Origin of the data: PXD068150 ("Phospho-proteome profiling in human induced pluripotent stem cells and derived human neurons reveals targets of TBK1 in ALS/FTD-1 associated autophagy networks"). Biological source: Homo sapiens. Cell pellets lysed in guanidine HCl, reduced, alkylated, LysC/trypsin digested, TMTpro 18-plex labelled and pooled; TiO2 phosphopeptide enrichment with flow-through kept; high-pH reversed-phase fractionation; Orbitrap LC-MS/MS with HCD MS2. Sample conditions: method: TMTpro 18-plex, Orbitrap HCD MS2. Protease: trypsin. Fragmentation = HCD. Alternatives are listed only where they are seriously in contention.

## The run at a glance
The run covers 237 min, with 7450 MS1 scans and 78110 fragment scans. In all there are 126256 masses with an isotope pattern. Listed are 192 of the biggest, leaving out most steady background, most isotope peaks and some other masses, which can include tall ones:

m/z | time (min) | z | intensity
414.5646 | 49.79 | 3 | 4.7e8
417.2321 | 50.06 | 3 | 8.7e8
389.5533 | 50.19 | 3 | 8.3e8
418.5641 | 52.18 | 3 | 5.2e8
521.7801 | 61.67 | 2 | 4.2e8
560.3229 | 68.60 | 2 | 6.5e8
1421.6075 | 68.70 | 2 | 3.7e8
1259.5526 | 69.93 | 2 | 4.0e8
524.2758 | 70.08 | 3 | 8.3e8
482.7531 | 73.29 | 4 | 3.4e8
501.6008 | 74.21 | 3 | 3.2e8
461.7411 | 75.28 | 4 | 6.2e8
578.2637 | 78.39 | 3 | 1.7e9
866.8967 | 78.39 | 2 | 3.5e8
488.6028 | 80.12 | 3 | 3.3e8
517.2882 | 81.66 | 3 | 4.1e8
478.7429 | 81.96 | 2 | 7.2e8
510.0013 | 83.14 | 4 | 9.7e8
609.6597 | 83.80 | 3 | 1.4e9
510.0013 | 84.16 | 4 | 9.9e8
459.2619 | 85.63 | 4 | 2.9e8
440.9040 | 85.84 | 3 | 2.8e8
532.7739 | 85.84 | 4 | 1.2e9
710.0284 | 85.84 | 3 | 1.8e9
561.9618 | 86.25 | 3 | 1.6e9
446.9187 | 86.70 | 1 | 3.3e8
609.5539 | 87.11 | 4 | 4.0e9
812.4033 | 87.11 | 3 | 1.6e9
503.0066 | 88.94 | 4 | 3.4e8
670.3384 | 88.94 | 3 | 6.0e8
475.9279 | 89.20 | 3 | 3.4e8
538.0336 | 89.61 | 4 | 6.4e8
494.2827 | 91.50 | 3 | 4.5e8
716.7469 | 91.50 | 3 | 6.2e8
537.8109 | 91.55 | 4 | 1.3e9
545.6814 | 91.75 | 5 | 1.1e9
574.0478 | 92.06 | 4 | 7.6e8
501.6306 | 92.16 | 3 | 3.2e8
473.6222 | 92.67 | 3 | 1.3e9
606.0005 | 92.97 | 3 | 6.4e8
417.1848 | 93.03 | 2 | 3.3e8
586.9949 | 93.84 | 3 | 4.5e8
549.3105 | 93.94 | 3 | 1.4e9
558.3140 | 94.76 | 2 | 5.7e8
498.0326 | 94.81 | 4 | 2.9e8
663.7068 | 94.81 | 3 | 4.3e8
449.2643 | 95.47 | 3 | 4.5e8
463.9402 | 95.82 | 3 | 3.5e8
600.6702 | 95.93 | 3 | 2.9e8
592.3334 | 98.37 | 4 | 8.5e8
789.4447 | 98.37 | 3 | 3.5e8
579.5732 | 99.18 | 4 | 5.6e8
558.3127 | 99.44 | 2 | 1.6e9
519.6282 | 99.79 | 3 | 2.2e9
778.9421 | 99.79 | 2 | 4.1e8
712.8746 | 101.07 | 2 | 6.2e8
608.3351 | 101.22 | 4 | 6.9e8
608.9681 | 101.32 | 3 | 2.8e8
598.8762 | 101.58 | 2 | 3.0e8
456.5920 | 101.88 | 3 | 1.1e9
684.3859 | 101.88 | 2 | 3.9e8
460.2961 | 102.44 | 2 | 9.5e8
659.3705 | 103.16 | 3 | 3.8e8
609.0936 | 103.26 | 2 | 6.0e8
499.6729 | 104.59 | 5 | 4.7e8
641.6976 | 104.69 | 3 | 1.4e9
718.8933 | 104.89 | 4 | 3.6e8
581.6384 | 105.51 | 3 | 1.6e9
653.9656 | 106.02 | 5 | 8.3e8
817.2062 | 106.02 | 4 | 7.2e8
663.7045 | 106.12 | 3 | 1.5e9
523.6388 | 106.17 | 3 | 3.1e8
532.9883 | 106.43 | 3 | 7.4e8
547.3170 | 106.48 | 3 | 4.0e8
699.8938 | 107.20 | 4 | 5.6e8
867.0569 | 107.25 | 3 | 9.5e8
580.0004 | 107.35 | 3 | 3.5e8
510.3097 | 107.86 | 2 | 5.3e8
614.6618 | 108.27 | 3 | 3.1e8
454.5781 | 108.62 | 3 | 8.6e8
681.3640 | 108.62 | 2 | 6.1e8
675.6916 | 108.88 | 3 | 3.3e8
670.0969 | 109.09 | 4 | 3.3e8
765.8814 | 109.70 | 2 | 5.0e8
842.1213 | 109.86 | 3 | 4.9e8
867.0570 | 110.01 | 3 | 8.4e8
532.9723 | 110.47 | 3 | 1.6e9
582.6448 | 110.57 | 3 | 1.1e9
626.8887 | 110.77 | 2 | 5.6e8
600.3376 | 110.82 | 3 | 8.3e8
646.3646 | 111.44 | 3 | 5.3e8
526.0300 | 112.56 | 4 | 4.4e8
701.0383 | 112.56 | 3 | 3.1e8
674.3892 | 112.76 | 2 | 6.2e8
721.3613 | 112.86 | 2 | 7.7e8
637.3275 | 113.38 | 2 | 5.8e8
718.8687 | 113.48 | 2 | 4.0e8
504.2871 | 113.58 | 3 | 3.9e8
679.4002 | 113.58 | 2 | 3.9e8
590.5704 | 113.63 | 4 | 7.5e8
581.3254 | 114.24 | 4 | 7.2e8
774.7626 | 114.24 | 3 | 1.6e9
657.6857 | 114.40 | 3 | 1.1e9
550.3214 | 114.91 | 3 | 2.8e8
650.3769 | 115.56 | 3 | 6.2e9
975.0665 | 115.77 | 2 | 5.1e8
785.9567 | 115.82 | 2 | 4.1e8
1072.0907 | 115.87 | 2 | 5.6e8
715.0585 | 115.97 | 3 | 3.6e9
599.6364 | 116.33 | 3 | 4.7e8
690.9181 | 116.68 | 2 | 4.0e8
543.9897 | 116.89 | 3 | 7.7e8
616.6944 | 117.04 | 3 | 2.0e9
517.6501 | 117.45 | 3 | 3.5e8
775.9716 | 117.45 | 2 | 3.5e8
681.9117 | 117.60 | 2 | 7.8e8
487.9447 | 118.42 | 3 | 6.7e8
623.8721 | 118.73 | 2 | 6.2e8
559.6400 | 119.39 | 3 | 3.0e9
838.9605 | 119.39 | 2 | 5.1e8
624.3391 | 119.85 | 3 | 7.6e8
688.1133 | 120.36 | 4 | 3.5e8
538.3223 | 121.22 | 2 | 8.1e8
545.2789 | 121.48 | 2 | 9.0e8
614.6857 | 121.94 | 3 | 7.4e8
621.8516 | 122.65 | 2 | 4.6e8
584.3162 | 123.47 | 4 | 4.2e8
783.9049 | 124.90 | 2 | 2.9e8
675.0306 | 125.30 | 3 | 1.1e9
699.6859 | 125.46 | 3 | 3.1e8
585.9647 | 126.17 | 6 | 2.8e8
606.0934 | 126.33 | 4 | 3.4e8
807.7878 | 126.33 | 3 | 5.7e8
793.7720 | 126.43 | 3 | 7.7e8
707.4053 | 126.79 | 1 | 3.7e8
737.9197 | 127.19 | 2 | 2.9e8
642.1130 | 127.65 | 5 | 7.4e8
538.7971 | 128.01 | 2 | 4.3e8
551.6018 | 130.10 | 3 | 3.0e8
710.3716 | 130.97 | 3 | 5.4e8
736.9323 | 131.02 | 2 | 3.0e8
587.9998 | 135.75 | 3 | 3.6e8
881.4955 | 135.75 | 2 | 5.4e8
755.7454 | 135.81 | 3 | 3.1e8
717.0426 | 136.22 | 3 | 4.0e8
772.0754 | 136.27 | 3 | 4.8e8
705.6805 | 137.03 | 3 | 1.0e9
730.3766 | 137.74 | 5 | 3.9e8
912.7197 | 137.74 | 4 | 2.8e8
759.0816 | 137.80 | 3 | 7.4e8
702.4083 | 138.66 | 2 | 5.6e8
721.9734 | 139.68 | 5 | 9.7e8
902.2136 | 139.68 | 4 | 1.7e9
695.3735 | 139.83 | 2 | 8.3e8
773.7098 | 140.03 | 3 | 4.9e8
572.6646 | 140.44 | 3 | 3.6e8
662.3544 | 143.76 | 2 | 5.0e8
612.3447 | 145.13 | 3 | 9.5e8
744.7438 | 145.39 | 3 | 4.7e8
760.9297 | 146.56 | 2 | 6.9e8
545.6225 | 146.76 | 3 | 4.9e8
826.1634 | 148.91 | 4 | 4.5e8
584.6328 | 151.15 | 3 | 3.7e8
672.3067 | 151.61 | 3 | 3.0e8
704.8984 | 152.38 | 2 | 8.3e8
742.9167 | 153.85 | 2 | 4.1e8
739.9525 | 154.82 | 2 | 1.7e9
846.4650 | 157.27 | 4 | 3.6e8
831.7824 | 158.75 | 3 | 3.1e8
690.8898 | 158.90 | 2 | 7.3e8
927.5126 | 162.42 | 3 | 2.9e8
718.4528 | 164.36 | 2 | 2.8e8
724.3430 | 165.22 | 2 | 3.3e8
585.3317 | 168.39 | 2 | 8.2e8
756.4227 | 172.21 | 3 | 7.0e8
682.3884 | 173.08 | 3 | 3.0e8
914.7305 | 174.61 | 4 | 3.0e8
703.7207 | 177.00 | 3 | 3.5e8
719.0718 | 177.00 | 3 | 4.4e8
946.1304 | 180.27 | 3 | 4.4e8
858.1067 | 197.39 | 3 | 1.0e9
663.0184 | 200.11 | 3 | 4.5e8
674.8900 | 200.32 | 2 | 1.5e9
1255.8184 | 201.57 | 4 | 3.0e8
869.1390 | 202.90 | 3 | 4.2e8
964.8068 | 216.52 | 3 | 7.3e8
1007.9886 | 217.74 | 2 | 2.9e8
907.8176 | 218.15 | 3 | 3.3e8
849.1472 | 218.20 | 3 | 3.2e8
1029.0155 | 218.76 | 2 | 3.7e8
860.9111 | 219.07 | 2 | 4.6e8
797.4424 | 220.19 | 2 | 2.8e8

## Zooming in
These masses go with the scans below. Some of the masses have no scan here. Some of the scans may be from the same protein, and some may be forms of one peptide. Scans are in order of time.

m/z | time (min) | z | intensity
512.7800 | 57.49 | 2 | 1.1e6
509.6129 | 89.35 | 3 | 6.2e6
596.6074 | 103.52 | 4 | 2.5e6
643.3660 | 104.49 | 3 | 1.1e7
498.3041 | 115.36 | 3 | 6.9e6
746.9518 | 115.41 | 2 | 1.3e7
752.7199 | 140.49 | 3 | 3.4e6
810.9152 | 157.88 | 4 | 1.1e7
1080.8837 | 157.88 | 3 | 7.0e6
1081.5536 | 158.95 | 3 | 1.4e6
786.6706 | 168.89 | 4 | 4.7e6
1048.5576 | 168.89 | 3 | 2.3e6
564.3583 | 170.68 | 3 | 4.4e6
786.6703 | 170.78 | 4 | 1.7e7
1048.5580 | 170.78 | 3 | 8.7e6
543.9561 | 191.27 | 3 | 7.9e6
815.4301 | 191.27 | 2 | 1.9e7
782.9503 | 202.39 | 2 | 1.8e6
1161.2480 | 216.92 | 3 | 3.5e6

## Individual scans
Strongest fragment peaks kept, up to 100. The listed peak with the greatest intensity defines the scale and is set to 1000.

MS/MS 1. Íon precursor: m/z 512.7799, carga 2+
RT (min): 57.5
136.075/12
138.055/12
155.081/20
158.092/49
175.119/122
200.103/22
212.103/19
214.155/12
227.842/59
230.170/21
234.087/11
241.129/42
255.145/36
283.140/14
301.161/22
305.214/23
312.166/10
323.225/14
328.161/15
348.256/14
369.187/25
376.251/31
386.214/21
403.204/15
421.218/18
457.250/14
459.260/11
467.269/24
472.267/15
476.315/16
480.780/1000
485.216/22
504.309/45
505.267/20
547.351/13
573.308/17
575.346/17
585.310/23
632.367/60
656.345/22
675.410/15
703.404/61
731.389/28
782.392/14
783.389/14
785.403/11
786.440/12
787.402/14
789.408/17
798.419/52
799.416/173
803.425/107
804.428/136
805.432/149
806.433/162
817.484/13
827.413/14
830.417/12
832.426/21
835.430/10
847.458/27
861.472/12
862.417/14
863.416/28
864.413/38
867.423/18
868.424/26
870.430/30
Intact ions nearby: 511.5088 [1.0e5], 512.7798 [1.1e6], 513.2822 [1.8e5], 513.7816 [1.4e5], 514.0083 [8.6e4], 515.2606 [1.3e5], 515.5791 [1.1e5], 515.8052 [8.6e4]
Fragment ions: 175.12: y1+ +R | 376.25: b1+ +(tmtpro)-A | 504.31: b2+ +Q | 575.35: b3+ +A | 632.37: b4+ +G | 703.40: b5+ +A | 158.09: y1-NH3+ | 386.21: y4-CH4SO+ | 457.25: y5-CH4SO+ | 585.31: y6-CH4SO+ | 786.44: b6-CH4SO+ | 832.43: b6-H2O+ | 348.26: a1+ | 476.32: a2+ | 547.35: a3+ | 675.41: a5+ | 480.78: prec-CH4SO++ | 305.21: tag ion
Likeliest peptide: (tmtpro)-AQAGAM(ox)R (prob. 80%)
Source protein: HAUS augmin-like complex subunit 5 (HAUS5, O94927), if the peptide is right

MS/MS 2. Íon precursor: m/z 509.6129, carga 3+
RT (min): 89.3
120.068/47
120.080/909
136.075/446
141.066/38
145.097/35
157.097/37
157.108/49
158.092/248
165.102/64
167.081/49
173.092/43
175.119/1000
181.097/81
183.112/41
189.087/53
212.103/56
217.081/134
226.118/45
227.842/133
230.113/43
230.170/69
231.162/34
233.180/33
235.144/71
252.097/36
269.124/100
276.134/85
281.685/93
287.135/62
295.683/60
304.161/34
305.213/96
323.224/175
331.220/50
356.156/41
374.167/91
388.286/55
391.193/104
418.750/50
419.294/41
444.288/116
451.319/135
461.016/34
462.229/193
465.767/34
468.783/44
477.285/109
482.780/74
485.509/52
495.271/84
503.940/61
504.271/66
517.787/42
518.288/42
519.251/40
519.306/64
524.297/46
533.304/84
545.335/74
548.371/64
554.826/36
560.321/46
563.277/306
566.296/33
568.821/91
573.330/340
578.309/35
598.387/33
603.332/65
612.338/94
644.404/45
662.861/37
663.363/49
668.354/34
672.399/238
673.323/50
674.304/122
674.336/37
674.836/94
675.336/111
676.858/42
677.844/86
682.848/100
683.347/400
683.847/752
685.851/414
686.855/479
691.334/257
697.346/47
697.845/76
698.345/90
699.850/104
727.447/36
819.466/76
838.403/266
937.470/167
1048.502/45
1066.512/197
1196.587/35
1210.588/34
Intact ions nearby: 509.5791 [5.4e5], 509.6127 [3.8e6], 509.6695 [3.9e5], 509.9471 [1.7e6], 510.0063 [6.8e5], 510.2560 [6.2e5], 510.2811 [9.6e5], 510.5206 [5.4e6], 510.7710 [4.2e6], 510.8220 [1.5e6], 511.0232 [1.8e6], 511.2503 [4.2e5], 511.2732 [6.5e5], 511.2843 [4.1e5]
Fragment ions: 175.12: y1+ +R | 304.16: y2+ +E | 391.19: y3+ +S | 462.23: y4+ +A | 563.28: y5+ +T | 691.33: y6+ +Q | 838.40: y7+ +F | 937.47: y8+ +V | 1066.51: y9+ +E | 231.16: b1++ +(tmtpro)-R | 295.68: b2++ +E | 418.75: b4++ +VF | 482.78: b5++ +Q | 533.30: b6++ +T | 568.82: b7++ +A | 612.34: b8++ +S | 676.86: b9++ +E | 157.11: y1-H2O+ | 158.09: y1-NH3+ | 287.14: y2-NH3+ | 374.17: y3-NH3+ | 673.32: y6-H2O+ | 674.30: y6-NH3+ | 1048.50: y9-H2O+ | 573.33: b2-NH3+ | 672.40: b3-NH3+ | 819.47: b4-NH3+ | 524.30: b6-H2O++ | 603.33: b8-H2O++ | 503.94: prec-NH3+++ | 145.10: internal TA-CO | 173.09: internal TA | 189.09: internal SE-CO | 212.10: internal QT-H2O | 217.08: internal SE | 230.11: internal QT | 276.13: internal FQ | 120.08: immonium F | 305.21: tag ion | 504.27: prec-NH3+++ isotope
Likeliest peptide: (tmtpro)-REVFQTASER (prob. 99%)
Source protein: MMS19 nucleotide excision repair protein homolog (MMS19, Q96T76)

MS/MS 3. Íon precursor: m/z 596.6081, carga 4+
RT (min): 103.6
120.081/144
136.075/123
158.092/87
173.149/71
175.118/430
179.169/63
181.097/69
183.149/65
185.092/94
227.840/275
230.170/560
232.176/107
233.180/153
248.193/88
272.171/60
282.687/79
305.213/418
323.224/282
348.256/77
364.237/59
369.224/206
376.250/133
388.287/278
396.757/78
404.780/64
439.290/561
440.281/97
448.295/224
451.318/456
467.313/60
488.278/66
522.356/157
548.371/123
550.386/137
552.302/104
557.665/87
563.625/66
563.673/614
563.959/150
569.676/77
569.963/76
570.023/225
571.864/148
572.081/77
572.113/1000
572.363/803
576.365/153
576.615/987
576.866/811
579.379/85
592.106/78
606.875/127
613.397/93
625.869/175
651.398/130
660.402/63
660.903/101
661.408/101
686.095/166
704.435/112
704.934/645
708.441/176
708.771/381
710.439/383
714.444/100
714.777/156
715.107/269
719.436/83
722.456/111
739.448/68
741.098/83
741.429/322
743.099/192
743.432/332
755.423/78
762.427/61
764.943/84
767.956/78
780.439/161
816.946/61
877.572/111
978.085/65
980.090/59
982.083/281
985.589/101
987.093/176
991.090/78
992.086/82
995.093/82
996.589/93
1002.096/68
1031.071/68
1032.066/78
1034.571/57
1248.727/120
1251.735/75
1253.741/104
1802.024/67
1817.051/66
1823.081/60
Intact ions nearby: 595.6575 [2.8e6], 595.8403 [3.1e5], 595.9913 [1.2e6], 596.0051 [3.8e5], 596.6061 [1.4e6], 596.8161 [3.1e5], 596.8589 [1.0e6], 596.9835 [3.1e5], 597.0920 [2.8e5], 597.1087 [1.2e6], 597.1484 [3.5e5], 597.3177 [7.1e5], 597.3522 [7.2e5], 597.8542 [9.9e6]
Fragment ions: 451.32: y1+ +K(tmtpro) | 522.36: y2+ +A | 651.40: y3+ +E | 780.44: y4+ +E | 606.88: y5++ +K(tmtpro) | 704.93: y7++ +PV | 376.25: b1+ +(tmtpro)-A | 404.78: b2++ +K(tmtpro) | 488.28: b3++ +S(ph) | 762.43: y4-H2O+ | 739.45: y8-H3PO4++ | 877.57: b3-H3PO4+ | 439.29: b3-H3PO4++ | 348.26: a1+ | 572.11: prec-H3PO4++++ | 592.11: prec-H2O++++ | 305.21: tag ion | 572.36: prec-H3PO4++++ isotope
Likeliest peptide: (tmtpro)-AK(tmtpro)S(ph)PVK(tmtpro)EEAK(tmtpro) (prob. 99%)
Source protein: Neurofilament heavy polypeptide (NEFH, P12036)

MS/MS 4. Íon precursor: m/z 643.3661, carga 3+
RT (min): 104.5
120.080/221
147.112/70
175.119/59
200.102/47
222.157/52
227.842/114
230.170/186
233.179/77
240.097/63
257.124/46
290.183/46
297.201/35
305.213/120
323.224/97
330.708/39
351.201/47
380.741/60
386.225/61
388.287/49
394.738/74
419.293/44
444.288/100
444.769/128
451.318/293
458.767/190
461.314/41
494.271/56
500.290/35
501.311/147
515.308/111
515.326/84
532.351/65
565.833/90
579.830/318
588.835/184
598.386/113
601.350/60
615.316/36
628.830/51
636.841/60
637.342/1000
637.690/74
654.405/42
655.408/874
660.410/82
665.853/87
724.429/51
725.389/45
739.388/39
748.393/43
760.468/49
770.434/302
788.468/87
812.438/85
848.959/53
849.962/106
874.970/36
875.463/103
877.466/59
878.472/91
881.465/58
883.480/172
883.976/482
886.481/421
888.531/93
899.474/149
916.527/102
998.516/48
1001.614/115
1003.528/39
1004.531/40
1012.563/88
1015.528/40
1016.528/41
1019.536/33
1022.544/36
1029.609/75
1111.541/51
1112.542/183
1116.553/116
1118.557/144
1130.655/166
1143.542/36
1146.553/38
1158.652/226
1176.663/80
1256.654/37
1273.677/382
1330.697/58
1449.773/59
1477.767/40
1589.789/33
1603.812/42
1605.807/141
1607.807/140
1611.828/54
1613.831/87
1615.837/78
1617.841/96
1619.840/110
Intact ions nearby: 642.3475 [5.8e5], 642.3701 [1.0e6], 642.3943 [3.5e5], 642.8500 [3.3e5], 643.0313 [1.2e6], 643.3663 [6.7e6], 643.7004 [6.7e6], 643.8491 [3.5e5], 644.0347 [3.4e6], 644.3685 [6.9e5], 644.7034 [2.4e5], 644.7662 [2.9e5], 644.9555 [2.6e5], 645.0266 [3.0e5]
Fragment ions: 451.32: y1+ +K(tmtpro) | 598.39: y2+ +F | 655.41: y3+ +G | 770.43: y4+ +N(deam) | 899.47: y5+ +E | 1012.56: y6+ +L | 461.31: b1+ +(tmtpro)-R | 532.35: b2+ +A | 660.41: b3+ +Q | 330.71: b3++ | 788.47: b4+ +Q | 394.74: b4++ | 916.53: b5+ +Q | 458.77: b5++ | 1029.61: b6+ +L | 515.31: b6++ | 1158.65: b7+ +E | 579.83: b7++ | 1273.68: b8+ +N(deam) | 637.34: b8++ | 1330.70: b9+ +G | 665.85: b9++ | 1477.77: b10+ +F | 739.39: b10++ | 881.47: y5-H2O+ | 1449.77: y10-H2O+ | 725.39: y10-H2O++ | 515.33: b2-NH3+ | 386.23: b4-NH3++ | 1256.65: b8-NH3+ | 628.83: b8-NH3++ | 760.47: a4+ | 888.53: a5+ | 1001.61: a6+ | 1130.66: a7+ | 637.69: prec-NH3+++ | 200.10: internal AQ | 257.12: internal QQ | 120.08: immonium F | 305.21: tag ion
Likeliest peptide: (tmtpro)-RAQQQLEN(deam)GFK(tmtpro) (prob. 99%)
Source protein: Cdc42-interacting protein 4 (TRIP10, Q15642)

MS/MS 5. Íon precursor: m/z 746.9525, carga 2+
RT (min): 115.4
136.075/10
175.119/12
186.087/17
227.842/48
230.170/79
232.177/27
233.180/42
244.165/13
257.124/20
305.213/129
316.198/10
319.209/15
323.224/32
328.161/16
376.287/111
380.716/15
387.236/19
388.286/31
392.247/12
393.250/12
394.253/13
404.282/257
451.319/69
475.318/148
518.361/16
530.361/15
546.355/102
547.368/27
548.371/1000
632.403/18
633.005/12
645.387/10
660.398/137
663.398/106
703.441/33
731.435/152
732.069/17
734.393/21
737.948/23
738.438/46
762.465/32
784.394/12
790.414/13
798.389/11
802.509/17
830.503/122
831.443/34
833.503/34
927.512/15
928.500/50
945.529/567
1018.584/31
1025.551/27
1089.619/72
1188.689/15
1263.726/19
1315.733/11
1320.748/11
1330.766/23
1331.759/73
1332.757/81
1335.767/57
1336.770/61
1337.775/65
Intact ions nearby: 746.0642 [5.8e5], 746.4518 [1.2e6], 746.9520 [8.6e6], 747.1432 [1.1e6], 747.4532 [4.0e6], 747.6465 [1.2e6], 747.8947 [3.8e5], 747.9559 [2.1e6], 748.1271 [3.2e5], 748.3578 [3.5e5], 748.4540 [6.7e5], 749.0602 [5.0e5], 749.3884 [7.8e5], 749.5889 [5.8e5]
Fragment ions: 451.32: y1+ +K(tmtpro) | 548.37: y2+ +P | 663.40: y3+ +D | 762.47: y4+ +V | 833.50: y5+ +A | 1018.58: y7+ +AN | 1089.62: y8+ +A | 404.28: b1+ +(tmtpro)-V | 475.32: b2+ +A | 546.36: b3+ +A | 660.40: b4+ +N | 731.44: b5+ +A | 830.50: b6+ +V | 945.53: b7+ +D | 530.36: y2-H2O+ | 645.39: y3-H2O+ | 927.51: b7-H2O+ | 928.50: b7-NH3+ | 1025.55: b8-NH3+ | 376.29: a1+ | 518.36: a3+ | 632.40: a4+ | 703.44: a5+ | 802.51: a6+ | 737.95: prec-H2O++ | 738.44: prec-NH3++ | 186.09: internal AN | 257.12: internal AAN | 328.16: internal AANA | 305.21: tag ion
Likeliest peptide: (tmtpro)-VAANAVDPK(tmtpro) (prob. 99%)
Source protein: Cdc42-interacting protein 4 (TRIP10, Q15642)

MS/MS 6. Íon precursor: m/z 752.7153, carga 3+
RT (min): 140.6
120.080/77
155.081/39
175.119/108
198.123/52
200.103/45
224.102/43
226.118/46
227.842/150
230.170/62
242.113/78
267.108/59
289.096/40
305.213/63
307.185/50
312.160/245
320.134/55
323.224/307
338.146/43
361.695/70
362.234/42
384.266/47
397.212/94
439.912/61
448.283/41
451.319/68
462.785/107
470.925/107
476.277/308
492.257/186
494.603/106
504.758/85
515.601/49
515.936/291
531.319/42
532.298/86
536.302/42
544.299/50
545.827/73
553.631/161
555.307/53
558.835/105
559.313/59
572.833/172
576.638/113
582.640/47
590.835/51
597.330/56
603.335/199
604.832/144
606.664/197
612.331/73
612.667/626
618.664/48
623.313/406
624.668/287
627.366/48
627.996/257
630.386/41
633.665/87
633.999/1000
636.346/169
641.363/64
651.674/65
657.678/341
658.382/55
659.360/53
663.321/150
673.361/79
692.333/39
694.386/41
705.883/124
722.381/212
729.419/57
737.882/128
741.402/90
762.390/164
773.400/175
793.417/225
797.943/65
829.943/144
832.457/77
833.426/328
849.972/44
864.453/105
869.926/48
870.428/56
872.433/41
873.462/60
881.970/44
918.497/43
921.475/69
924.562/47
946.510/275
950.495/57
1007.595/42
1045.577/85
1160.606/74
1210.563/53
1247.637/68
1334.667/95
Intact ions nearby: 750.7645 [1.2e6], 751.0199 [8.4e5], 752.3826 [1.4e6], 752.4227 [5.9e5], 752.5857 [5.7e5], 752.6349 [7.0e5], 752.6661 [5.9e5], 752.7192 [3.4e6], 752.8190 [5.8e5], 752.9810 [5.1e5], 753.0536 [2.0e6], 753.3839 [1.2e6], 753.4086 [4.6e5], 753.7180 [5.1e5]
Fragment ions: 175.12: y1+ +R | 663.32: y5+ | 762.39: y6+ +V | 833.43: y7+ +A | 946.51: y8+ +I | 1045.58: y9+ +V | 1160.61: y10+ +D | 1247.64: y11+ +S | 1334.67: y12+ +S | 362.23: b1+ +(tmtpro)-G | 476.28: b2+ +N | 623.31: b3+ +M(ox) | 722.38: b4+ +V | 793.42: b5+ +A | 921.48: b6+ +Q | 1210.56: b9+ +SSD | 559.31: b3-CH4SO+ | 658.38: b4-CH4SO+ | 729.42: b5-CH4SO+ | 448.28: a2+ | 694.39: a4+ | 305.21: tag ion
Likeliest peptide: (tmtpro)-GNM(ox)VAQSSDVIAVC(cam)QSLR picked at isotope +1 (prob. 90%)
Source protein: MMS19 nucleotide excision repair protein homolog (MMS19, Q96T76)

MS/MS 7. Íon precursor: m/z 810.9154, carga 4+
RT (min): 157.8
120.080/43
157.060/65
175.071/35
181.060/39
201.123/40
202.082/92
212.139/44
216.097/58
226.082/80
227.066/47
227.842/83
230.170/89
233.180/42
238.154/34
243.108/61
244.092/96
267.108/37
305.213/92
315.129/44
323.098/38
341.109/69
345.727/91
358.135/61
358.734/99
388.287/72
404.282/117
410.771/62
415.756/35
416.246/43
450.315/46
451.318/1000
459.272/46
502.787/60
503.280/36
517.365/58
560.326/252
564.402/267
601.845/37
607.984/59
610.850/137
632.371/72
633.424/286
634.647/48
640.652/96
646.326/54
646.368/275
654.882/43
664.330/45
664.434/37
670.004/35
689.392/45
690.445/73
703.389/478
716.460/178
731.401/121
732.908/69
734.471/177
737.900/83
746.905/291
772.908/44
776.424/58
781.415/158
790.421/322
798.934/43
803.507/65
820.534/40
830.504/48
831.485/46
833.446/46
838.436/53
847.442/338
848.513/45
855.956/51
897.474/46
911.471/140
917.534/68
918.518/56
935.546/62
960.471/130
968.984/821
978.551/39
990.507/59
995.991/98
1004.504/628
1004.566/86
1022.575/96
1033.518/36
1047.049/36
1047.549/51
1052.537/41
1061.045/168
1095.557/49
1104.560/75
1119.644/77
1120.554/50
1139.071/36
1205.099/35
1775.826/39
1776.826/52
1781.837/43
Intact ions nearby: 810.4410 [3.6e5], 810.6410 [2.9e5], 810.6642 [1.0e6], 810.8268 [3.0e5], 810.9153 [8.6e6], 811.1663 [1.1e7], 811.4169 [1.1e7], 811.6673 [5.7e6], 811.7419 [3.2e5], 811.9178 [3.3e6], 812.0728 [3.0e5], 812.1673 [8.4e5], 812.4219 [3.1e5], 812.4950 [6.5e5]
Fragment ions: 451.32: y1+ +K(tmtpro) | 564.40: y2+ +L | 731.40: y3+ +S(ph) | 1033.52: y6+ +SNT | 1120.55: y7+ +S | 404.28: b1+ +(tmtpro)-V | 517.37: b2+ +L | 664.43: b3+ +F | 820.53: b4+ +R | 410.77: b4++ | 1119.64: b7+ +PSD | 560.33: b7++ | 610.85: b8++ +T | 646.37: b9++ +A | 703.39: b10++ +N | 746.91: b11++ +S | 790.42: b12++ +S | 847.44: b13++ +N | 911.47: b14++ +Q | 968.98: b15++ +D | 1004.50: b16++ +A | 1061.05: b17++ +L | 1104.56: b18++ +S | 1205.10: b20++ +SN | 633.42: y3-H3PO4+ | 734.47: y4-H3PO4+ | 848.51: y5-H3PO4+ | 935.55: y6-H3PO4+ | 1022.58: y7-H3PO4+ | 803.51: b4-NH3+ | 601.85: b8-H2O++ | 737.90: b11-H2O++ | 781.42: b12-H2O++ | 838.44: b13-H2O++ | 960.47: b15-NH3++ | 995.99: b16-NH3++ | 1052.54: b17-NH3++ | 1095.56: b18-H2O++ | 1139.07: b19-H2O++ | 157.06: internal SS-H2O | 175.07: internal SS | 201.12: internal LS | 202.08: internal NS | 216.10: internal NT | 243.11: internal NQ | 244.09: internal QD | 315.13: internal QDA | 358.14: internal NQD | 120.08: immonium F | 305.21: tag ion
Likeliest peptide: (tmtpro)-VLFRPSDTANSSNQDALSSNTS(ph)LK(tmtpro) (prob. 99%)
Source protein: ER membrane protein complex subunit 5 (MMGT1, Q8N4V1)

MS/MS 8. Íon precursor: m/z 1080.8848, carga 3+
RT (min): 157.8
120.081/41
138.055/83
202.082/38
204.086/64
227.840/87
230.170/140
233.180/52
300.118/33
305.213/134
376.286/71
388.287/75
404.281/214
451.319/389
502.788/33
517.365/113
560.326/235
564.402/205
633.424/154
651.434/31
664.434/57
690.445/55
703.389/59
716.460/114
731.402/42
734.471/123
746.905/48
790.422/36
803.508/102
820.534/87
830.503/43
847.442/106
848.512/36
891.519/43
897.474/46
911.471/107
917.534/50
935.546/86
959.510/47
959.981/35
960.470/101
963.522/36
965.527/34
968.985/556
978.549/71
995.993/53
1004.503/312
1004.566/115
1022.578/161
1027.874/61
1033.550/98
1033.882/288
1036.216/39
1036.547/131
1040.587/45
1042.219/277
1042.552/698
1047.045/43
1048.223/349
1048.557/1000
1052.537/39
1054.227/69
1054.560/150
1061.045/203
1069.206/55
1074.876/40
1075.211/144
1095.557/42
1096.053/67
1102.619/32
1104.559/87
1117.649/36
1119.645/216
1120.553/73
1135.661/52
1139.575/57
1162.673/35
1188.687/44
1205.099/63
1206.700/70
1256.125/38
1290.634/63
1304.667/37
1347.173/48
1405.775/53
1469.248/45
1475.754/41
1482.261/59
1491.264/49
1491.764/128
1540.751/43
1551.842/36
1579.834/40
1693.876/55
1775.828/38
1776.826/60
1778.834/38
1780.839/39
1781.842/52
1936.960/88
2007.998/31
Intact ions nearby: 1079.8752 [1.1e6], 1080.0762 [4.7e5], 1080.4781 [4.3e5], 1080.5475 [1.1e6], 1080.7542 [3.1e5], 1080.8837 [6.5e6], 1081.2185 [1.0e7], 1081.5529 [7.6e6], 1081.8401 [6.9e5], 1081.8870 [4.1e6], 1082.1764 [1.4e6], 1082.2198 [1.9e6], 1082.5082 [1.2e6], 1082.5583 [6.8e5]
The same neutral mass as scan 7, at another charge and at about the same time. Shared peaks include that scan's b16++, b17++, b18++, b20++, y1+, y2+, y3+ and y7+.
Fragment ions: 451.32: y1+ +K(tmtpro) | 564.40: y2+ +L | 731.40: y3+ +S(ph) | 1120.55: y7+ | 1304.67: y9+ +AL | 404.28: b1+ +(tmtpro)-V | 517.37: b2+ +L | 664.43: b3+ +F | 820.53: b4+ +R | 1119.65: b7+ +PSD | 560.33: b7++ | 1405.78: b10+ +TAN | 703.39: b10++ | 746.91: b11++ +S | 1579.83: b12+ +S | 790.42: b12++ | 1693.88: b13+ +N | 847.44: b13++ | 911.47: b14++ +Q | 1936.96: b15+ +D | 968.99: b15++ | 2008.00: b16+ +A | 1004.50: b16++ | 1061.05: b17++ +L | 1104.56: b18++ +S | 1205.10: b20++ +SN | 633.42: y3-H3PO4+ | 734.47: y4-H3PO4+ | 848.51: y5-H3PO4+ | 935.55: y6-H3PO4+ | 1022.58: y7-H3PO4+ | 1135.66: y8-H3PO4+ | 1206.70: y9-H3PO4+ | 803.51: b4-NH3+ | 1102.62: b7-NH3+ | 959.98: b15-H2O++ | 960.47: b15-NH3++ | 995.99: b16-NH3++ | 1052.54: b17-NH3++ | 1095.56: b18-H2O++ | 1096.05: b18-NH3++ | 376.29: a1+ | 1551.84: a12+ | 1048.22: prec-H3PO4+++ | 1074.88: prec-H2O+++ | 1075.21: prec-NH3+++ | 202.08: internal NS | 300.12: internal PSD | 120.08: immonium F | 305.21: tag ion | 1048.56: prec-H3PO4+++ isotope
Likeliest peptide: (tmtpro)-VLFRPSDTANSSNQDALSSNTS(ph)LK(tmtpro) (prob. 95%)
Source protein: ER membrane protein complex subunit 5 (MMGT1, Q8N4V1)

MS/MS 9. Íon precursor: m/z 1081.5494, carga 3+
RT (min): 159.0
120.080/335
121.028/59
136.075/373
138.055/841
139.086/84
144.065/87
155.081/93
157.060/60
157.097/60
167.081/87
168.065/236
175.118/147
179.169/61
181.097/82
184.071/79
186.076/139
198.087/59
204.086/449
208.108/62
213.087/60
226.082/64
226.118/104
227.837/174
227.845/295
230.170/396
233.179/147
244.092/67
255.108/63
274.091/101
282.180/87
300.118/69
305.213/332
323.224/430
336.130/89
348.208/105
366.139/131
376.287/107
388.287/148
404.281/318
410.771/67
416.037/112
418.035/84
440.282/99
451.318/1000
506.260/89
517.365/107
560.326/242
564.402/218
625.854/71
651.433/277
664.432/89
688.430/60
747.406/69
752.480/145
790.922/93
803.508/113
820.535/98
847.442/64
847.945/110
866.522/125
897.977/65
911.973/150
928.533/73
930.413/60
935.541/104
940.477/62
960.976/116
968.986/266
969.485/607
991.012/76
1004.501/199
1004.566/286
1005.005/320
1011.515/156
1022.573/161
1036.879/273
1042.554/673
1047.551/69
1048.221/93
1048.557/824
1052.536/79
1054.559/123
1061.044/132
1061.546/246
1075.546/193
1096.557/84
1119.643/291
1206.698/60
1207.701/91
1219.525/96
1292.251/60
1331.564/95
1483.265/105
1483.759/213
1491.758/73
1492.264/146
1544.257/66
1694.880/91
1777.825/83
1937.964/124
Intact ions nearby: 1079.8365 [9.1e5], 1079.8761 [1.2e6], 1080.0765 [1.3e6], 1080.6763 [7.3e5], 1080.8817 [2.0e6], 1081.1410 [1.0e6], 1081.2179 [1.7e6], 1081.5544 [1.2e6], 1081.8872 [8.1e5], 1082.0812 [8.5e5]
Fragment ions: 451.32: y1+ +K(tmtpro) | 564.40: y2+ +L | 651.43: y3+ +S | 752.48: y4+ +T | 866.52: y5+ +N | 404.28: b1+ +(tmtpro)-V | 517.37: b2+ +L | 664.43: b3+ +F | 820.54: b4+ +R | 410.77: b4++ | 1119.64: b7+ +PSD | 560.33: b7++ | 847.44: b13++ | 968.99: b15++ +QD | 1004.50: b16++ +A | 1061.04: b17++ +L | 935.54: y6-H3PO4+ | 1022.57: y7-H3PO4+ | 1206.70: y9-H3PO4+ | 803.51: b4-NH3+ | 1052.54: b17-NH3++ | 376.29: a1+ | 1048.22: prec-H3PO4+++ | 300.12: internal PSD | 120.08: immonium F | 305.21: tag ion | 847.95: b13++ isotope | 969.49: b15++ isotope | 1005.01: b16++ isotope | 1048.56: prec-H3PO4+++ isotope | 1061.55: b17++ isotope | 1207.70: y9-H3PO4+ isotope
Likeliest peptide: (tmtpro)-VLFRPSDTANSSNQDALSS(ph)NTSLK(tmtpro) picked at isotope +2 (prob. 60%) or (tmtpro)-VLFRPSDTAN(deam)SSNQDALS(ph)SNTSLK(tmtpro) picked at isotope +1 (prob. 25%) or (tmtpro)-VLFRPSDTANSSNQDALS(ph)SNTSLK(tmtpro) picked at isotope +2 (prob. 5%)
Source protein: ER membrane protein complex subunit 5 (MMGT1, Q8N4V1)

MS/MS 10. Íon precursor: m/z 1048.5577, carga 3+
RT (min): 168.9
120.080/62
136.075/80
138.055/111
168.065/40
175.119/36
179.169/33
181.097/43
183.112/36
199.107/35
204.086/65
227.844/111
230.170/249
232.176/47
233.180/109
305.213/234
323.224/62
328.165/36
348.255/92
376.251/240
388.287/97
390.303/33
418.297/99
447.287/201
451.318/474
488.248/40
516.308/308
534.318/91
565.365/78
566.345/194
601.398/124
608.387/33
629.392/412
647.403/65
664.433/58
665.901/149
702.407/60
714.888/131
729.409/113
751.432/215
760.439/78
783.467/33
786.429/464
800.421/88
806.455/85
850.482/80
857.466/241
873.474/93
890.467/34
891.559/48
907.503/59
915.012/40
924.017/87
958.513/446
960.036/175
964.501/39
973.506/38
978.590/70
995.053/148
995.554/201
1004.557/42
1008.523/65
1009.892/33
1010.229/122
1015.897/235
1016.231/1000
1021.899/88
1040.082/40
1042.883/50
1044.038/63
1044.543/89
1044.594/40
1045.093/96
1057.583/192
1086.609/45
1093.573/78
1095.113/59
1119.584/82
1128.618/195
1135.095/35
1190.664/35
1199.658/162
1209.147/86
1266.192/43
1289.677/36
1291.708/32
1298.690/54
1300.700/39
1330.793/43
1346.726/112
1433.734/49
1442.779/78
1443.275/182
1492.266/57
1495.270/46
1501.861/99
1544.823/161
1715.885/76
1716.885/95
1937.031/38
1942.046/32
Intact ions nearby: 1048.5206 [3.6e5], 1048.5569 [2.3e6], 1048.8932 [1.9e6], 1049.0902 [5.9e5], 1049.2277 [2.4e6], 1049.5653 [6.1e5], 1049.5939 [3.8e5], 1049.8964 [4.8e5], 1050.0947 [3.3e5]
Fragment ions: 451.32: y1+ +K(tmtpro) | 566.35: y2+ +D | 729.41: y3+ +Y | 786.43: y4+ +G | 857.47: y5+ +A | 958.51: y6+ +T | 1057.58: y7+ +V | 1128.62: y8+ +A | 1199.66: y9+ +A | 1346.73: y10+ +F | 1544.82: y12+ +PT | 1715.89: y14+ +GN | 1209.15: y18++ | 376.25: b1+ +(tmtpro)-A | 447.29: b2+ +A | 714.89: b8++ | 800.42: b10++ +GN | 1008.52: b14++ | 1044.04: b15++ +A | 1093.57: b16++ +V | 516.31: b3-H3PO4+ | 629.39: b4-H3PO4+ | 783.47: b6-H3PO4+ | 608.39: b7-H3PO4++ | 1330.79: b8-H3PO4+ | 665.90: b8-H3PO4++ | 1501.86: b10-H3PO4+ | 751.43: b10-H3PO4++ | 850.48: b12-H3PO4++ | 890.47: b12-H2O++ | 924.02: b13-H3PO4++ | 995.05: b15-H3PO4++ | 1044.59: b16-H3PO4++ | 1095.11: b17-H3PO4++ | 1135.10: b17-H2O++ | 348.26: a1+ | 1015.90: prec-H3PO4+++ | 1042.88: prec-NH3+++ | 181.10: internal PT-H2O | 199.11: internal PT | 488.25: internal PTFAA | 702.41: internal PGK(tmtpro)N(deam) | 873.47: internal PGK(tmtpro)N(deam)GN | 120.08: immonium F | 136.08: immonium Y | 305.21: tag ion | 995.55: b15-H3PO4++ isotope | 1044.54: b15++ isotope | 1045.09: b16-H3PO4++ isotope | 1716.89: y14+ isotope
Likeliest peptide: (tmtpro)-AAS(ph)LPGK(tmtpro)N(deam)GNPTFAAVTAGYDK(tmtpro) (prob. 90%)
Source protein: Transmembrane protein 131 (TMEM131, Q92545)

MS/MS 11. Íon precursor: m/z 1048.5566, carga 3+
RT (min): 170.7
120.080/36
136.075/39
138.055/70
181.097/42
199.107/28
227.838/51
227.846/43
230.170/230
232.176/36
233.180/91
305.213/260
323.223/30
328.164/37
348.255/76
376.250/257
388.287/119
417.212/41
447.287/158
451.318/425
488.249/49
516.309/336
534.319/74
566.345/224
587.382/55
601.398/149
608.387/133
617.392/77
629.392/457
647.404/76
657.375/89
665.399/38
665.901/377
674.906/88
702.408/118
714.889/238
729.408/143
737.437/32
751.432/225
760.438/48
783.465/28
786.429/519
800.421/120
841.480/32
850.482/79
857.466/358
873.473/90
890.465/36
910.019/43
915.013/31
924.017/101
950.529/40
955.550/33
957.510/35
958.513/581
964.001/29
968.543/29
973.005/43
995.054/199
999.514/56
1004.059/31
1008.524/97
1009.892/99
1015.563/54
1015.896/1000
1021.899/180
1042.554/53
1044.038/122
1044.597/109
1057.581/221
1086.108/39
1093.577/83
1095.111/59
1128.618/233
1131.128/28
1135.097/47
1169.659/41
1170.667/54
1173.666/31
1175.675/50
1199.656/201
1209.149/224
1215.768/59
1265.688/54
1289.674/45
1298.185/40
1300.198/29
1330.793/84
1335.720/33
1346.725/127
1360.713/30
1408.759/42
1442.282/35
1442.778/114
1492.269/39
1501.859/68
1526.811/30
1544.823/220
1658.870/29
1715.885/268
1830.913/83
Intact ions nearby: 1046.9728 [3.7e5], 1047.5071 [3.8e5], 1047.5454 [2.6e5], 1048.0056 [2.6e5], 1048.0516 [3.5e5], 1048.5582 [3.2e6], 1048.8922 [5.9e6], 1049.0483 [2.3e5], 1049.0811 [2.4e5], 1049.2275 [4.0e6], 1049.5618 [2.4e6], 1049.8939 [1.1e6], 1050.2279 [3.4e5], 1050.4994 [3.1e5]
Same precursor as scan 10, but 2 min later. The peaks in common include that scan's y6+, y7+, y8+, y9+, y10+, y12+, y14+ and y18++.
Fragment ions: 451.32: y1+ +K(tmtpro) | 566.35: y2+ +D | 729.41: y3+ +Y | 786.43: y4+ +G | 857.47: y5+ +A | 958.51: y6+ +T | 1057.58: y7+ +V | 1128.62: y8+ +A | 1199.66: y9+ +A | 1346.73: y10+ +F | 1544.82: y12+ +PT | 1658.87: y13+ +N | 1715.89: y14+ +G | 1830.91: y15+ +N(deam) | 1209.15: y18++ +PGK(tmtpro) | 1265.69: y19++ +L | 376.25: b1+ +(tmtpro)-A | 447.29: b2+ +A | 657.38: b7++ | 714.89: b8++ +N(deam) | 800.42: b10++ +GN | 973.01: b13++ +PTF | 1008.52: b14++ +A | 1044.04: b15++ +A | 1093.58: b16++ +V | 1526.81: y12-H2O+ | 1300.20: y20-H3PO4++ | 1335.72: y21-H3PO4++ | 516.31: b3-H3PO4+ | 629.39: b4-H3PO4+ | 783.47: b6-H3PO4+ | 1215.77: b7-H3PO4+ | 608.39: b7-H3PO4++ | 1330.79: b8-H3PO4+ | 665.90: b8-H3PO4++ | 1501.86: b10-H3PO4+ | 751.43: b10-H3PO4++ | 850.48: b12-H3PO4++ | 890.47: b12-H2O++ | 924.02: b13-H3PO4++ | 964.00: b13-H2O++ | 999.51: b14-H2O++ | 995.05: b15-H3PO4++ | 1095.11: b17-H3PO4++ | 1135.10: b17-H2O++ | 1298.19: b21-H3PO4++ | 348.26: a1+ | 1015.90: prec-H3PO4+++ | 1042.55: prec-H2O+++ | 181.10: internal PT-H2O | 199.11: internal PT | 417.21: internal PTFA | 488.25: internal PTFAA | 587.38: internal PGK(tmtpro) | 702.41: internal PGK(tmtpro)N(deam) | 873.47: internal PGK(tmtpro)N(deam)GN | 120.08: immonium F | 136.08: immonium Y | 305.21: tag ion
Likeliest peptide: (tmtpro)-AAS(ph)LPGK(tmtpro)N(deam)GNPTFAAVTAGYDK(tmtpro) (prob. 90%)
Source protein: Transmembrane protein 131 (TMEM131, Q92545)

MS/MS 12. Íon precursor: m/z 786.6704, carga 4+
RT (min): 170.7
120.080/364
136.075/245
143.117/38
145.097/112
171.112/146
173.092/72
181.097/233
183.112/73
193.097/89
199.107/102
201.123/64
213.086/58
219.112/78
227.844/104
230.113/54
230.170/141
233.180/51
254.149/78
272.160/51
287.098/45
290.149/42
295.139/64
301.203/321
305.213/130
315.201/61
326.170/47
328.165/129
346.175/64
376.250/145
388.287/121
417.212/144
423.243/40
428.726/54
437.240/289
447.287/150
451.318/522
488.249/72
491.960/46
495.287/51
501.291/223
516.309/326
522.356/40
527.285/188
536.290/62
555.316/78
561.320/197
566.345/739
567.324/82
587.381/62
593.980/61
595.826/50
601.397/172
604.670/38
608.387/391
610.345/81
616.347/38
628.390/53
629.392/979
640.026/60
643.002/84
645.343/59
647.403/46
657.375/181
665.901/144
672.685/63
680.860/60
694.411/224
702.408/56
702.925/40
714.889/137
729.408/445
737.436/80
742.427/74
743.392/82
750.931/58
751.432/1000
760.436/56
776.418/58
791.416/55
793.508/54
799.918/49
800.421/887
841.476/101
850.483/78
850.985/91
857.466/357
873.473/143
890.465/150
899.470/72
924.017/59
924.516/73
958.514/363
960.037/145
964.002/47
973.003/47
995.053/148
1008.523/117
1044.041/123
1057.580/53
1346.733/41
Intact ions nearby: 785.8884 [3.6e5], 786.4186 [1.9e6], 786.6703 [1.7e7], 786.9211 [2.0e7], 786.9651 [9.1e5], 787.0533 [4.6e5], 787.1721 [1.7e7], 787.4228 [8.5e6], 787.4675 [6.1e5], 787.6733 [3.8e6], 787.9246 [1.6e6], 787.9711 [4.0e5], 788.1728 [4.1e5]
Same neutral mass as scan 10, at another charge, but 2 min later. A modification may sit on another residue here, which would move the fragments between the two sites. Shared peaks include that scan's b15++, y1+, y2+, y3+, y5+, y6+, y7+ and y10+.
Fragment ions: 451.32: y1+ +K(tmtpro) | 566.35: y2+ +D | 729.41: y3+ +Y | 857.47: y5+ +AG | 958.51: y6+ +T | 1057.58: y7+ +V | 1346.73: y10+ +FAA | 376.25: b1+ +(tmtpro)-A | 447.29: b2+ +A | 647.40: b4+ +SL | 702.93: b9++ | 760.44: b10++ +N(deam) | 899.47: b12++ +PT(ph) | 973.00: b13++ +F | 1008.52: b14++ +A | 1044.04: b15++ +A | 516.31: b3-H2O+ | 629.39: b4-H2O+ | 608.39: b7-H2O++ | 665.90: b8-NH3++ | 694.41: b9-NH3++ | 751.43: b10-H2O++ | 850.48: b12-H3PO4++ | 890.47: b12-H2O++ | 924.02: b13-H3PO4++ | 964.00: b13-H2O++ | 995.05: b15-H3PO4++ | 143.12: internal AV-CO | 145.10: internal TA-CO | 171.11: internal AV | 173.09: internal TA | 183.11: internal SL-H2O | 201.12: internal SL | 213.09: internal N(deam)P | 219.11: internal FA | 230.11: internal TAG | 254.15: internal ASL-H2O | 272.16: internal ASL | 287.10: internal NGN(deam) | 290.15: internal FAA | 587.38: internal PGK(tmtpro) | 873.47: internal PGK(tmtpro)NGN(deam) | 120.08: immonium F | 136.08: immonium Y | 305.21: tag ion | 850.99: b12-H3PO4++ isotope | 924.52: b13-H3PO4++ isotope
Likeliest peptide: (tmtpro)-AASLPGK(tmtpro)NGN(deam)PT(ph)FAAVTAGYDK(tmtpro) (prob. 55%) or (tmtpro)-AASLPGK(tmtpro)N(deam)GNPT(ph)FAAVTAGYDK(tmtpro) (prob. 30%)
Source protein: Transmembrane protein 131 (TMEM131, Q92545)

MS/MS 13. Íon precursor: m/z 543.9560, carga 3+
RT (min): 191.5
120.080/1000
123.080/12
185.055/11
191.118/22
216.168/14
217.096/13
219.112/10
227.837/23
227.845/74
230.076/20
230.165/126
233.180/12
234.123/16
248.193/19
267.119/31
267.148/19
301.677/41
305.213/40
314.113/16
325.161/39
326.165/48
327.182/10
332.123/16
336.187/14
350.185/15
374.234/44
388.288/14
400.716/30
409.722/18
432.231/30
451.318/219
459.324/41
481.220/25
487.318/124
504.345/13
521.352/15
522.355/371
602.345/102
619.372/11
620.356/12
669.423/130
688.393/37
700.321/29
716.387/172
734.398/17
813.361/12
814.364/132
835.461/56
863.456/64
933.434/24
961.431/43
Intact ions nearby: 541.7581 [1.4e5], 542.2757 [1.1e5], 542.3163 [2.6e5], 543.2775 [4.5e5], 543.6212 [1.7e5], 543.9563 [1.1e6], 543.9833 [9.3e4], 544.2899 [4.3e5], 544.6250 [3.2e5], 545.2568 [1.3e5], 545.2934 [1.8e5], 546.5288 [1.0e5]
Fragment ions: 451.32: y1+ +K(tmtpro) | 522.36: y2+ +A | 669.42: y3+ +F | 700.32: b3+ +(tmtpro)-S(ph)LD | 814.36: b4+ +N | 961.43: b5+ +F | 504.35: y2-H2O+ | 487.32: b2-H3PO4+ | 602.35: b3-H3PO4+ | 716.39: b4-H3PO4+ | 863.46: b5-H3PO4+ | 933.43: a5+ | 191.12: internal FA-CO | 219.11: internal FA | 230.08: internal DN | 120.08: immonium F | 305.21: tag ion
Likeliest peptide: (tmtpro)-S(ph)LDNFFAK(tmtpro) (prob. 99%)
Source protein: Protein CDV3 homolog (CDV3, Q9UKY7)

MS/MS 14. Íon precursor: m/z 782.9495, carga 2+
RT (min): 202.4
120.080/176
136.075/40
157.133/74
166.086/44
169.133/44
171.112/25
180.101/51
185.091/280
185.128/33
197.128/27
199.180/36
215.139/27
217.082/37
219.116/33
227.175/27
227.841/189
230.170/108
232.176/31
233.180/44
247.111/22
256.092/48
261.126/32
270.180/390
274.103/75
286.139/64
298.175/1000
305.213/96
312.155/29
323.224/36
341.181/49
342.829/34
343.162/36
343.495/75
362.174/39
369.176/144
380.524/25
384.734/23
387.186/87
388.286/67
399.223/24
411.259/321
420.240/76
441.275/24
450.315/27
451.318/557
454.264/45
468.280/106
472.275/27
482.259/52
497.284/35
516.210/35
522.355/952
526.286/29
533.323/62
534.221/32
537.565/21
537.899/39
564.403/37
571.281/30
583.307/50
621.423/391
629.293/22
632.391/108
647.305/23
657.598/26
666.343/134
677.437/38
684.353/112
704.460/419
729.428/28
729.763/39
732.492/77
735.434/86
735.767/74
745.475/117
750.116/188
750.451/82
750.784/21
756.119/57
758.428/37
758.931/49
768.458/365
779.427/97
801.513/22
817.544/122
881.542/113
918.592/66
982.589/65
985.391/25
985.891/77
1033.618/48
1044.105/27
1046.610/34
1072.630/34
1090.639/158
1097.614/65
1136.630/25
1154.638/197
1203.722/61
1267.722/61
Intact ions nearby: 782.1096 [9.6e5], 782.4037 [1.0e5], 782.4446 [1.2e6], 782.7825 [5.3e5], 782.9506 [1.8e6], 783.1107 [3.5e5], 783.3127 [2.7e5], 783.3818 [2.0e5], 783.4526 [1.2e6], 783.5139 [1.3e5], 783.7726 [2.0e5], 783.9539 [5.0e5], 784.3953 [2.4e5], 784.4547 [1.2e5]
Fragment ions: 451.32: y1+ +K(tmtpro) | 522.36: y2+ +A | 621.42: y3+ +V | 768.46: y4+ +M(ox) | 881.54: y5+ +I | 982.59: y6+ +T | 1097.61: y7+ +D | 1154.64: y8+ +G | 1267.72: y9+ +L | 185.09: b2+ +(ac)-AA | 298.18: b3+ +I | 411.26: b4+ +L | 468.28: b5+ +G | 583.31: b6+ +D | 684.35: b7+ +T | 704.46: y4-CH4SO+ | 750.45: y4-H2O+ | 817.54: y5-CH4SO+ | 918.59: y6-CH4SO+ | 1033.62: y7-CH4SO+ | 1090.64: y8-CH4SO+ | 1136.63: y8-H2O+ | 1203.72: y9-CH4SO+ | 666.34: b7-H2O+ | 779.43: b8-H2O+ | 270.18: a3+ | 157.13: internal AI-CO | 171.11: internal LG | 185.13: internal AI | 197.13: internal TI-H2O | 199.18: internal IL-CO | 215.14: internal TI | 217.08: internal DT | 219.12: internal M(ox)V-CO | 227.18: internal IL | 247.11: internal M(ox)V | 256.09: internal GDT-H2O | 261.13: internal IM(ox) | 274.10: internal GDT | 286.14: internal LGD | 362.17: internal TIM(ox) | 387.19: internal LGDT | 399.22: internal ILGD | 305.21: tag ion
Likeliest peptide: (ac)-AAILGDTIM(ox)VAK(tmtpro) (prob. 99%)
Source protein: Atypical kinase COQ8A, mitochondrial (COQ8A, Q8NI60)

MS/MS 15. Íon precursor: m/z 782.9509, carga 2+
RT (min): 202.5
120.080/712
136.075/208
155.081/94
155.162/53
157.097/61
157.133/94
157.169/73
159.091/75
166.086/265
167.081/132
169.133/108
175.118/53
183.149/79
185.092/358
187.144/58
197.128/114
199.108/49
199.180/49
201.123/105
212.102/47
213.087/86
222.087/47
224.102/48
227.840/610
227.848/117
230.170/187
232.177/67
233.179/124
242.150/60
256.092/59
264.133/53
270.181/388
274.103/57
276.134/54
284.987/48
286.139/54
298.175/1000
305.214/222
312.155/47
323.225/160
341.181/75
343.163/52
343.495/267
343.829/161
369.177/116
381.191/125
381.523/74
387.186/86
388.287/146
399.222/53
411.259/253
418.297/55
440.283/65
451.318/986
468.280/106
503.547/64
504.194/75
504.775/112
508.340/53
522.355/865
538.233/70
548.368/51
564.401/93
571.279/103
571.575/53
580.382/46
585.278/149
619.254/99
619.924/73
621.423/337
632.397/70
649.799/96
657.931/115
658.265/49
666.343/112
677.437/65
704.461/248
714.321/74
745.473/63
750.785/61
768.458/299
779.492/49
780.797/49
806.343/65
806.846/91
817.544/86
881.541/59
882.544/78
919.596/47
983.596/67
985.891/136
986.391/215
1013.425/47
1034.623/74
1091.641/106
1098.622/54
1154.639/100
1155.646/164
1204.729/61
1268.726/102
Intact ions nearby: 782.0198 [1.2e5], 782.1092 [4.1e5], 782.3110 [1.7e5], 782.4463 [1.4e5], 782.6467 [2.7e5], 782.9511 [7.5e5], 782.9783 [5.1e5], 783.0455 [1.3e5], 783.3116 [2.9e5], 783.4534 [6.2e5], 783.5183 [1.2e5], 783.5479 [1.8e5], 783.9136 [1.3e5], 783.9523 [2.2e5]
Same precursor as scan 14 and at about the same time. The peaks in common include that scan's b4+, b5+, y1+, y2+, y3+, y4+, y5+ and y8+.
Fragment ions: 451.32: y1+ +K(tmtpro) | 522.36: y2+ +A | 621.42: y3+ +V | 768.46: y4+ +M(ox) | 881.54: y5+ +I | 1154.64: y8+ +GDT | 185.09: b2+ +(ac)-AA | 298.18: b3+ +I | 411.26: b4+ +L | 468.28: b5+ +G | 704.46: y4-CH4SO+ | 817.54: y5-CH4SO+ | 167.08: b2-H2O+ | 666.34: b7-H2O+ | 157.10: a2+ | 270.18: a3+ | 440.28: a5+ | 256.09: internal GDT-H2O | 274.10: internal GDT | 286.14: internal LGD | 387.19: internal LGDT | 399.22: internal ILGD | 305.21: tag ion
Likeliest peptide: (ac)-AAILGDTIM(ox)VAK(tmtpro) (prob. 99%)
Source protein: Atypical kinase COQ8A, mitochondrial (COQ8A, Q8NI60)

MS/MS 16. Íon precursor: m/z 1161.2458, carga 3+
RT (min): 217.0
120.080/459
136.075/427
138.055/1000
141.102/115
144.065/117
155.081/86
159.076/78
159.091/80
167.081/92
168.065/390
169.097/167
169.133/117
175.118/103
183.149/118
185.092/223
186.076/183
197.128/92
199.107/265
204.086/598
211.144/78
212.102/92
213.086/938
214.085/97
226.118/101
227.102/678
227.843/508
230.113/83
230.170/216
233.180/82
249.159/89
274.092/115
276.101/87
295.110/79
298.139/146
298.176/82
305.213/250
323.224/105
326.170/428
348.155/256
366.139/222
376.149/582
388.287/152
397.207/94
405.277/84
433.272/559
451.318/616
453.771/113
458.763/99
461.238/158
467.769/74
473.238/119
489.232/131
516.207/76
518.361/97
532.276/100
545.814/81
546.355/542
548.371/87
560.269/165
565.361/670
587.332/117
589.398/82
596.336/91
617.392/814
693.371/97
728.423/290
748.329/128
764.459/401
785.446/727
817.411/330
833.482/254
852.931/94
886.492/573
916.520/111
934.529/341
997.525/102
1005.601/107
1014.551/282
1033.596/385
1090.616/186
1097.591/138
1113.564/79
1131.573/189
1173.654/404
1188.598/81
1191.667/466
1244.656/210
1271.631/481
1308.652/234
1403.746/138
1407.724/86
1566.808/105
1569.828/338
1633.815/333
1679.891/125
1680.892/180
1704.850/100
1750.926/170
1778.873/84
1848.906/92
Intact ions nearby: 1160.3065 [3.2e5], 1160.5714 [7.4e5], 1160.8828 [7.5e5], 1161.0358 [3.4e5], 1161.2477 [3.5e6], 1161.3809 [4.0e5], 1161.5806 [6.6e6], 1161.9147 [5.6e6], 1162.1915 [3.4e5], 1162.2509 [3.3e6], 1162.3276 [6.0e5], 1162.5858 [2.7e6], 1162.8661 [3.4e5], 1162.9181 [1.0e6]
Fragment ions: 451.32: y1+ +K(tmtpro) | 565.36: y2+ +N | 728.42: y3+ +Y | 785.45: y4+ +G | 886.49: y5+ +T | 1014.55: y6+ +Q | 1308.65: y8+ +FM(ox) | 1407.72: y9+ +V | 1633.82: y11+ +PE | 817.41: y11++ | 1704.85: y12+ +A | 852.93: y12++ | 433.27: b1+ +(tmtpro)-Q | 546.36: b2+ +L | 617.39: b3+ +A | 764.46: b4+ +F | 1131.57: b7+ +S(ph)TV | 1188.60: b8+ +G | 1848.91: b14+ | 997.53: y6-NH3+ | 1097.59: y7-CH4SO+ | 1244.66: y8-CH4SO+ | 833.48: b5-H3PO4+ | 934.53: b6-H3PO4+ | 1033.60: b7-H3PO4+ | 1113.56: b7-H2O+ | 1090.62: b8-H3PO4+ | 1191.67: b9-H3PO4+ | 1271.63: b9-H2O+ | 1403.75: b11-H3PO4+ | 1566.81: b12-H3PO4+ | 1679.89: b13-H3PO4+ | 1750.93: b14-H3PO4+ | 405.28: a1+ | 518.36: a2+ | 589.40: a3+ | 141.10: internal AP-CO | 159.08: internal GT | 169.10: internal AP | 185.09: internal PD-CO | 199.11: internal TP | 212.10: internal QT-H2O | 213.09: internal PD | 227.10: internal PE | 230.11: internal QT | 276.10: internal M(ox)Q | 295.11: internal FM(ox) | 298.14: internal APE | 326.17: internal PEV | 376.15: internal PDY | 397.21: internal APEV | 473.24: internal PEVF | 489.23: internal PDYI | 560.27: internal PDYIA | 748.33: internal PEVFM(ox)Q | 120.08: immonium F | 136.08: immonium Y | 305.21: tag ion | 1680.89: b13-H3PO4+ isotope
Likeliest peptide: (tmtpro)-QLAFS(ph)TVGTPDYIAPEVFM(ox)QTGYNK(tmtpro) (prob. 98%)
Source protein: Serine/threonine-protein kinase 38 (STK38, Q15208)

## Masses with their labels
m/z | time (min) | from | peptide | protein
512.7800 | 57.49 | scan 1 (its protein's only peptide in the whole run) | (tmtpro)-AQAGAM(ox)R (uncertain) | HAUS5, if the peptide is right (rests on one peptide)
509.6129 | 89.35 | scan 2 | (tmtpro)-REVFQTASER | MMS19
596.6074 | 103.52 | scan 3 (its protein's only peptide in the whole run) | (tmtpro)-AK(tmtpro)S(ph)PVK(tmtpro)EEAK(tmtpro) | NEFH (rests on one peptide)
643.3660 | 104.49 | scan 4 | (tmtpro)-RAQQQLEN(deam)GFK(tmtpro) | TRIP10
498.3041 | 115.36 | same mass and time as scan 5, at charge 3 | (tmtpro)-VAANAVDPK(tmtpro) | TRIP10
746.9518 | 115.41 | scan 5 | (tmtpro)-VAANAVDPK(tmtpro) | TRIP10
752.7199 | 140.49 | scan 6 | (tmtpro)-GNM(ox)VAQSSDVIAVC(cam)QSLR picked at isotope +1 | MMS19
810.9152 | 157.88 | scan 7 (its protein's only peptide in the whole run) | (tmtpro)-VLFRPSDTANSSNQDALSSNTS(ph)LK(tmtpro) | MMGT1 (rests on one peptide)
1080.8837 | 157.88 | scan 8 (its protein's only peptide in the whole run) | (tmtpro)-VLFRPSDTANSSNQDALSSNTS(ph)LK(tmtpro) | MMGT1 (rests on one peptide)
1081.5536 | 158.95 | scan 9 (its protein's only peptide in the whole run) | (tmtpro)-VLFRPSDTANSSNQDALSS(ph)NTSLK(tmtpro) picked at isotope +2 (modification uncertain) | MMGT1 (rests on one peptide)
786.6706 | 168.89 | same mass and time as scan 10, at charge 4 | (tmtpro)-AAS(ph)LPGK(tmtpro)N(deam)GNPTFAAVTAGYDK(tmtpro) | TMEM131
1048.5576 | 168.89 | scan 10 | (tmtpro)-AAS(ph)LPGK(tmtpro)N(deam)GNPTFAAVTAGYDK(tmtpro) | TMEM131
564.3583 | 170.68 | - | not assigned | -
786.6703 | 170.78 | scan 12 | (tmtpro)-AASLPGK(tmtpro)NGN(deam)PT(ph)FAAVTAGYDK(tmtpro) (uncertain) | TMEM131
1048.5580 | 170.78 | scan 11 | (tmtpro)-AAS(ph)LPGK(tmtpro)N(deam)GNPTFAAVTAGYDK(tmtpro) | TMEM131
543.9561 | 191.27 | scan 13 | (tmtpro)-S(ph)LDNFFAK(tmtpro) | CDV3
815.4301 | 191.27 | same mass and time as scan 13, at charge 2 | (tmtpro)-S(ph)LDNFFAK(tmtpro) | CDV3
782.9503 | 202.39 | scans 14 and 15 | (ac)-AAILGDTIM(ox)VAK(tmtpro) | COQ8A
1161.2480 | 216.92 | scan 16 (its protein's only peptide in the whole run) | (tmtpro)-QLAFS(ph)TVGTPDYIAPEVFM(ox)QTGYNK(tmtpro) | STK38 (rests on one peptide)

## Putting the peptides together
- Scans 2 and 6: 2 peptides of MMS19 nucleotide excision repair protein homolog (MMS19, Q96T76). These scans cover residues 307-316 and 586-603 of its 1030 residues.
- Scans 4 and 5: 2 peptides of Cdc42-interacting protein 4 (TRIP10, Q15642). These scans cover residues 122-132 and 254-262 of its 601 residues.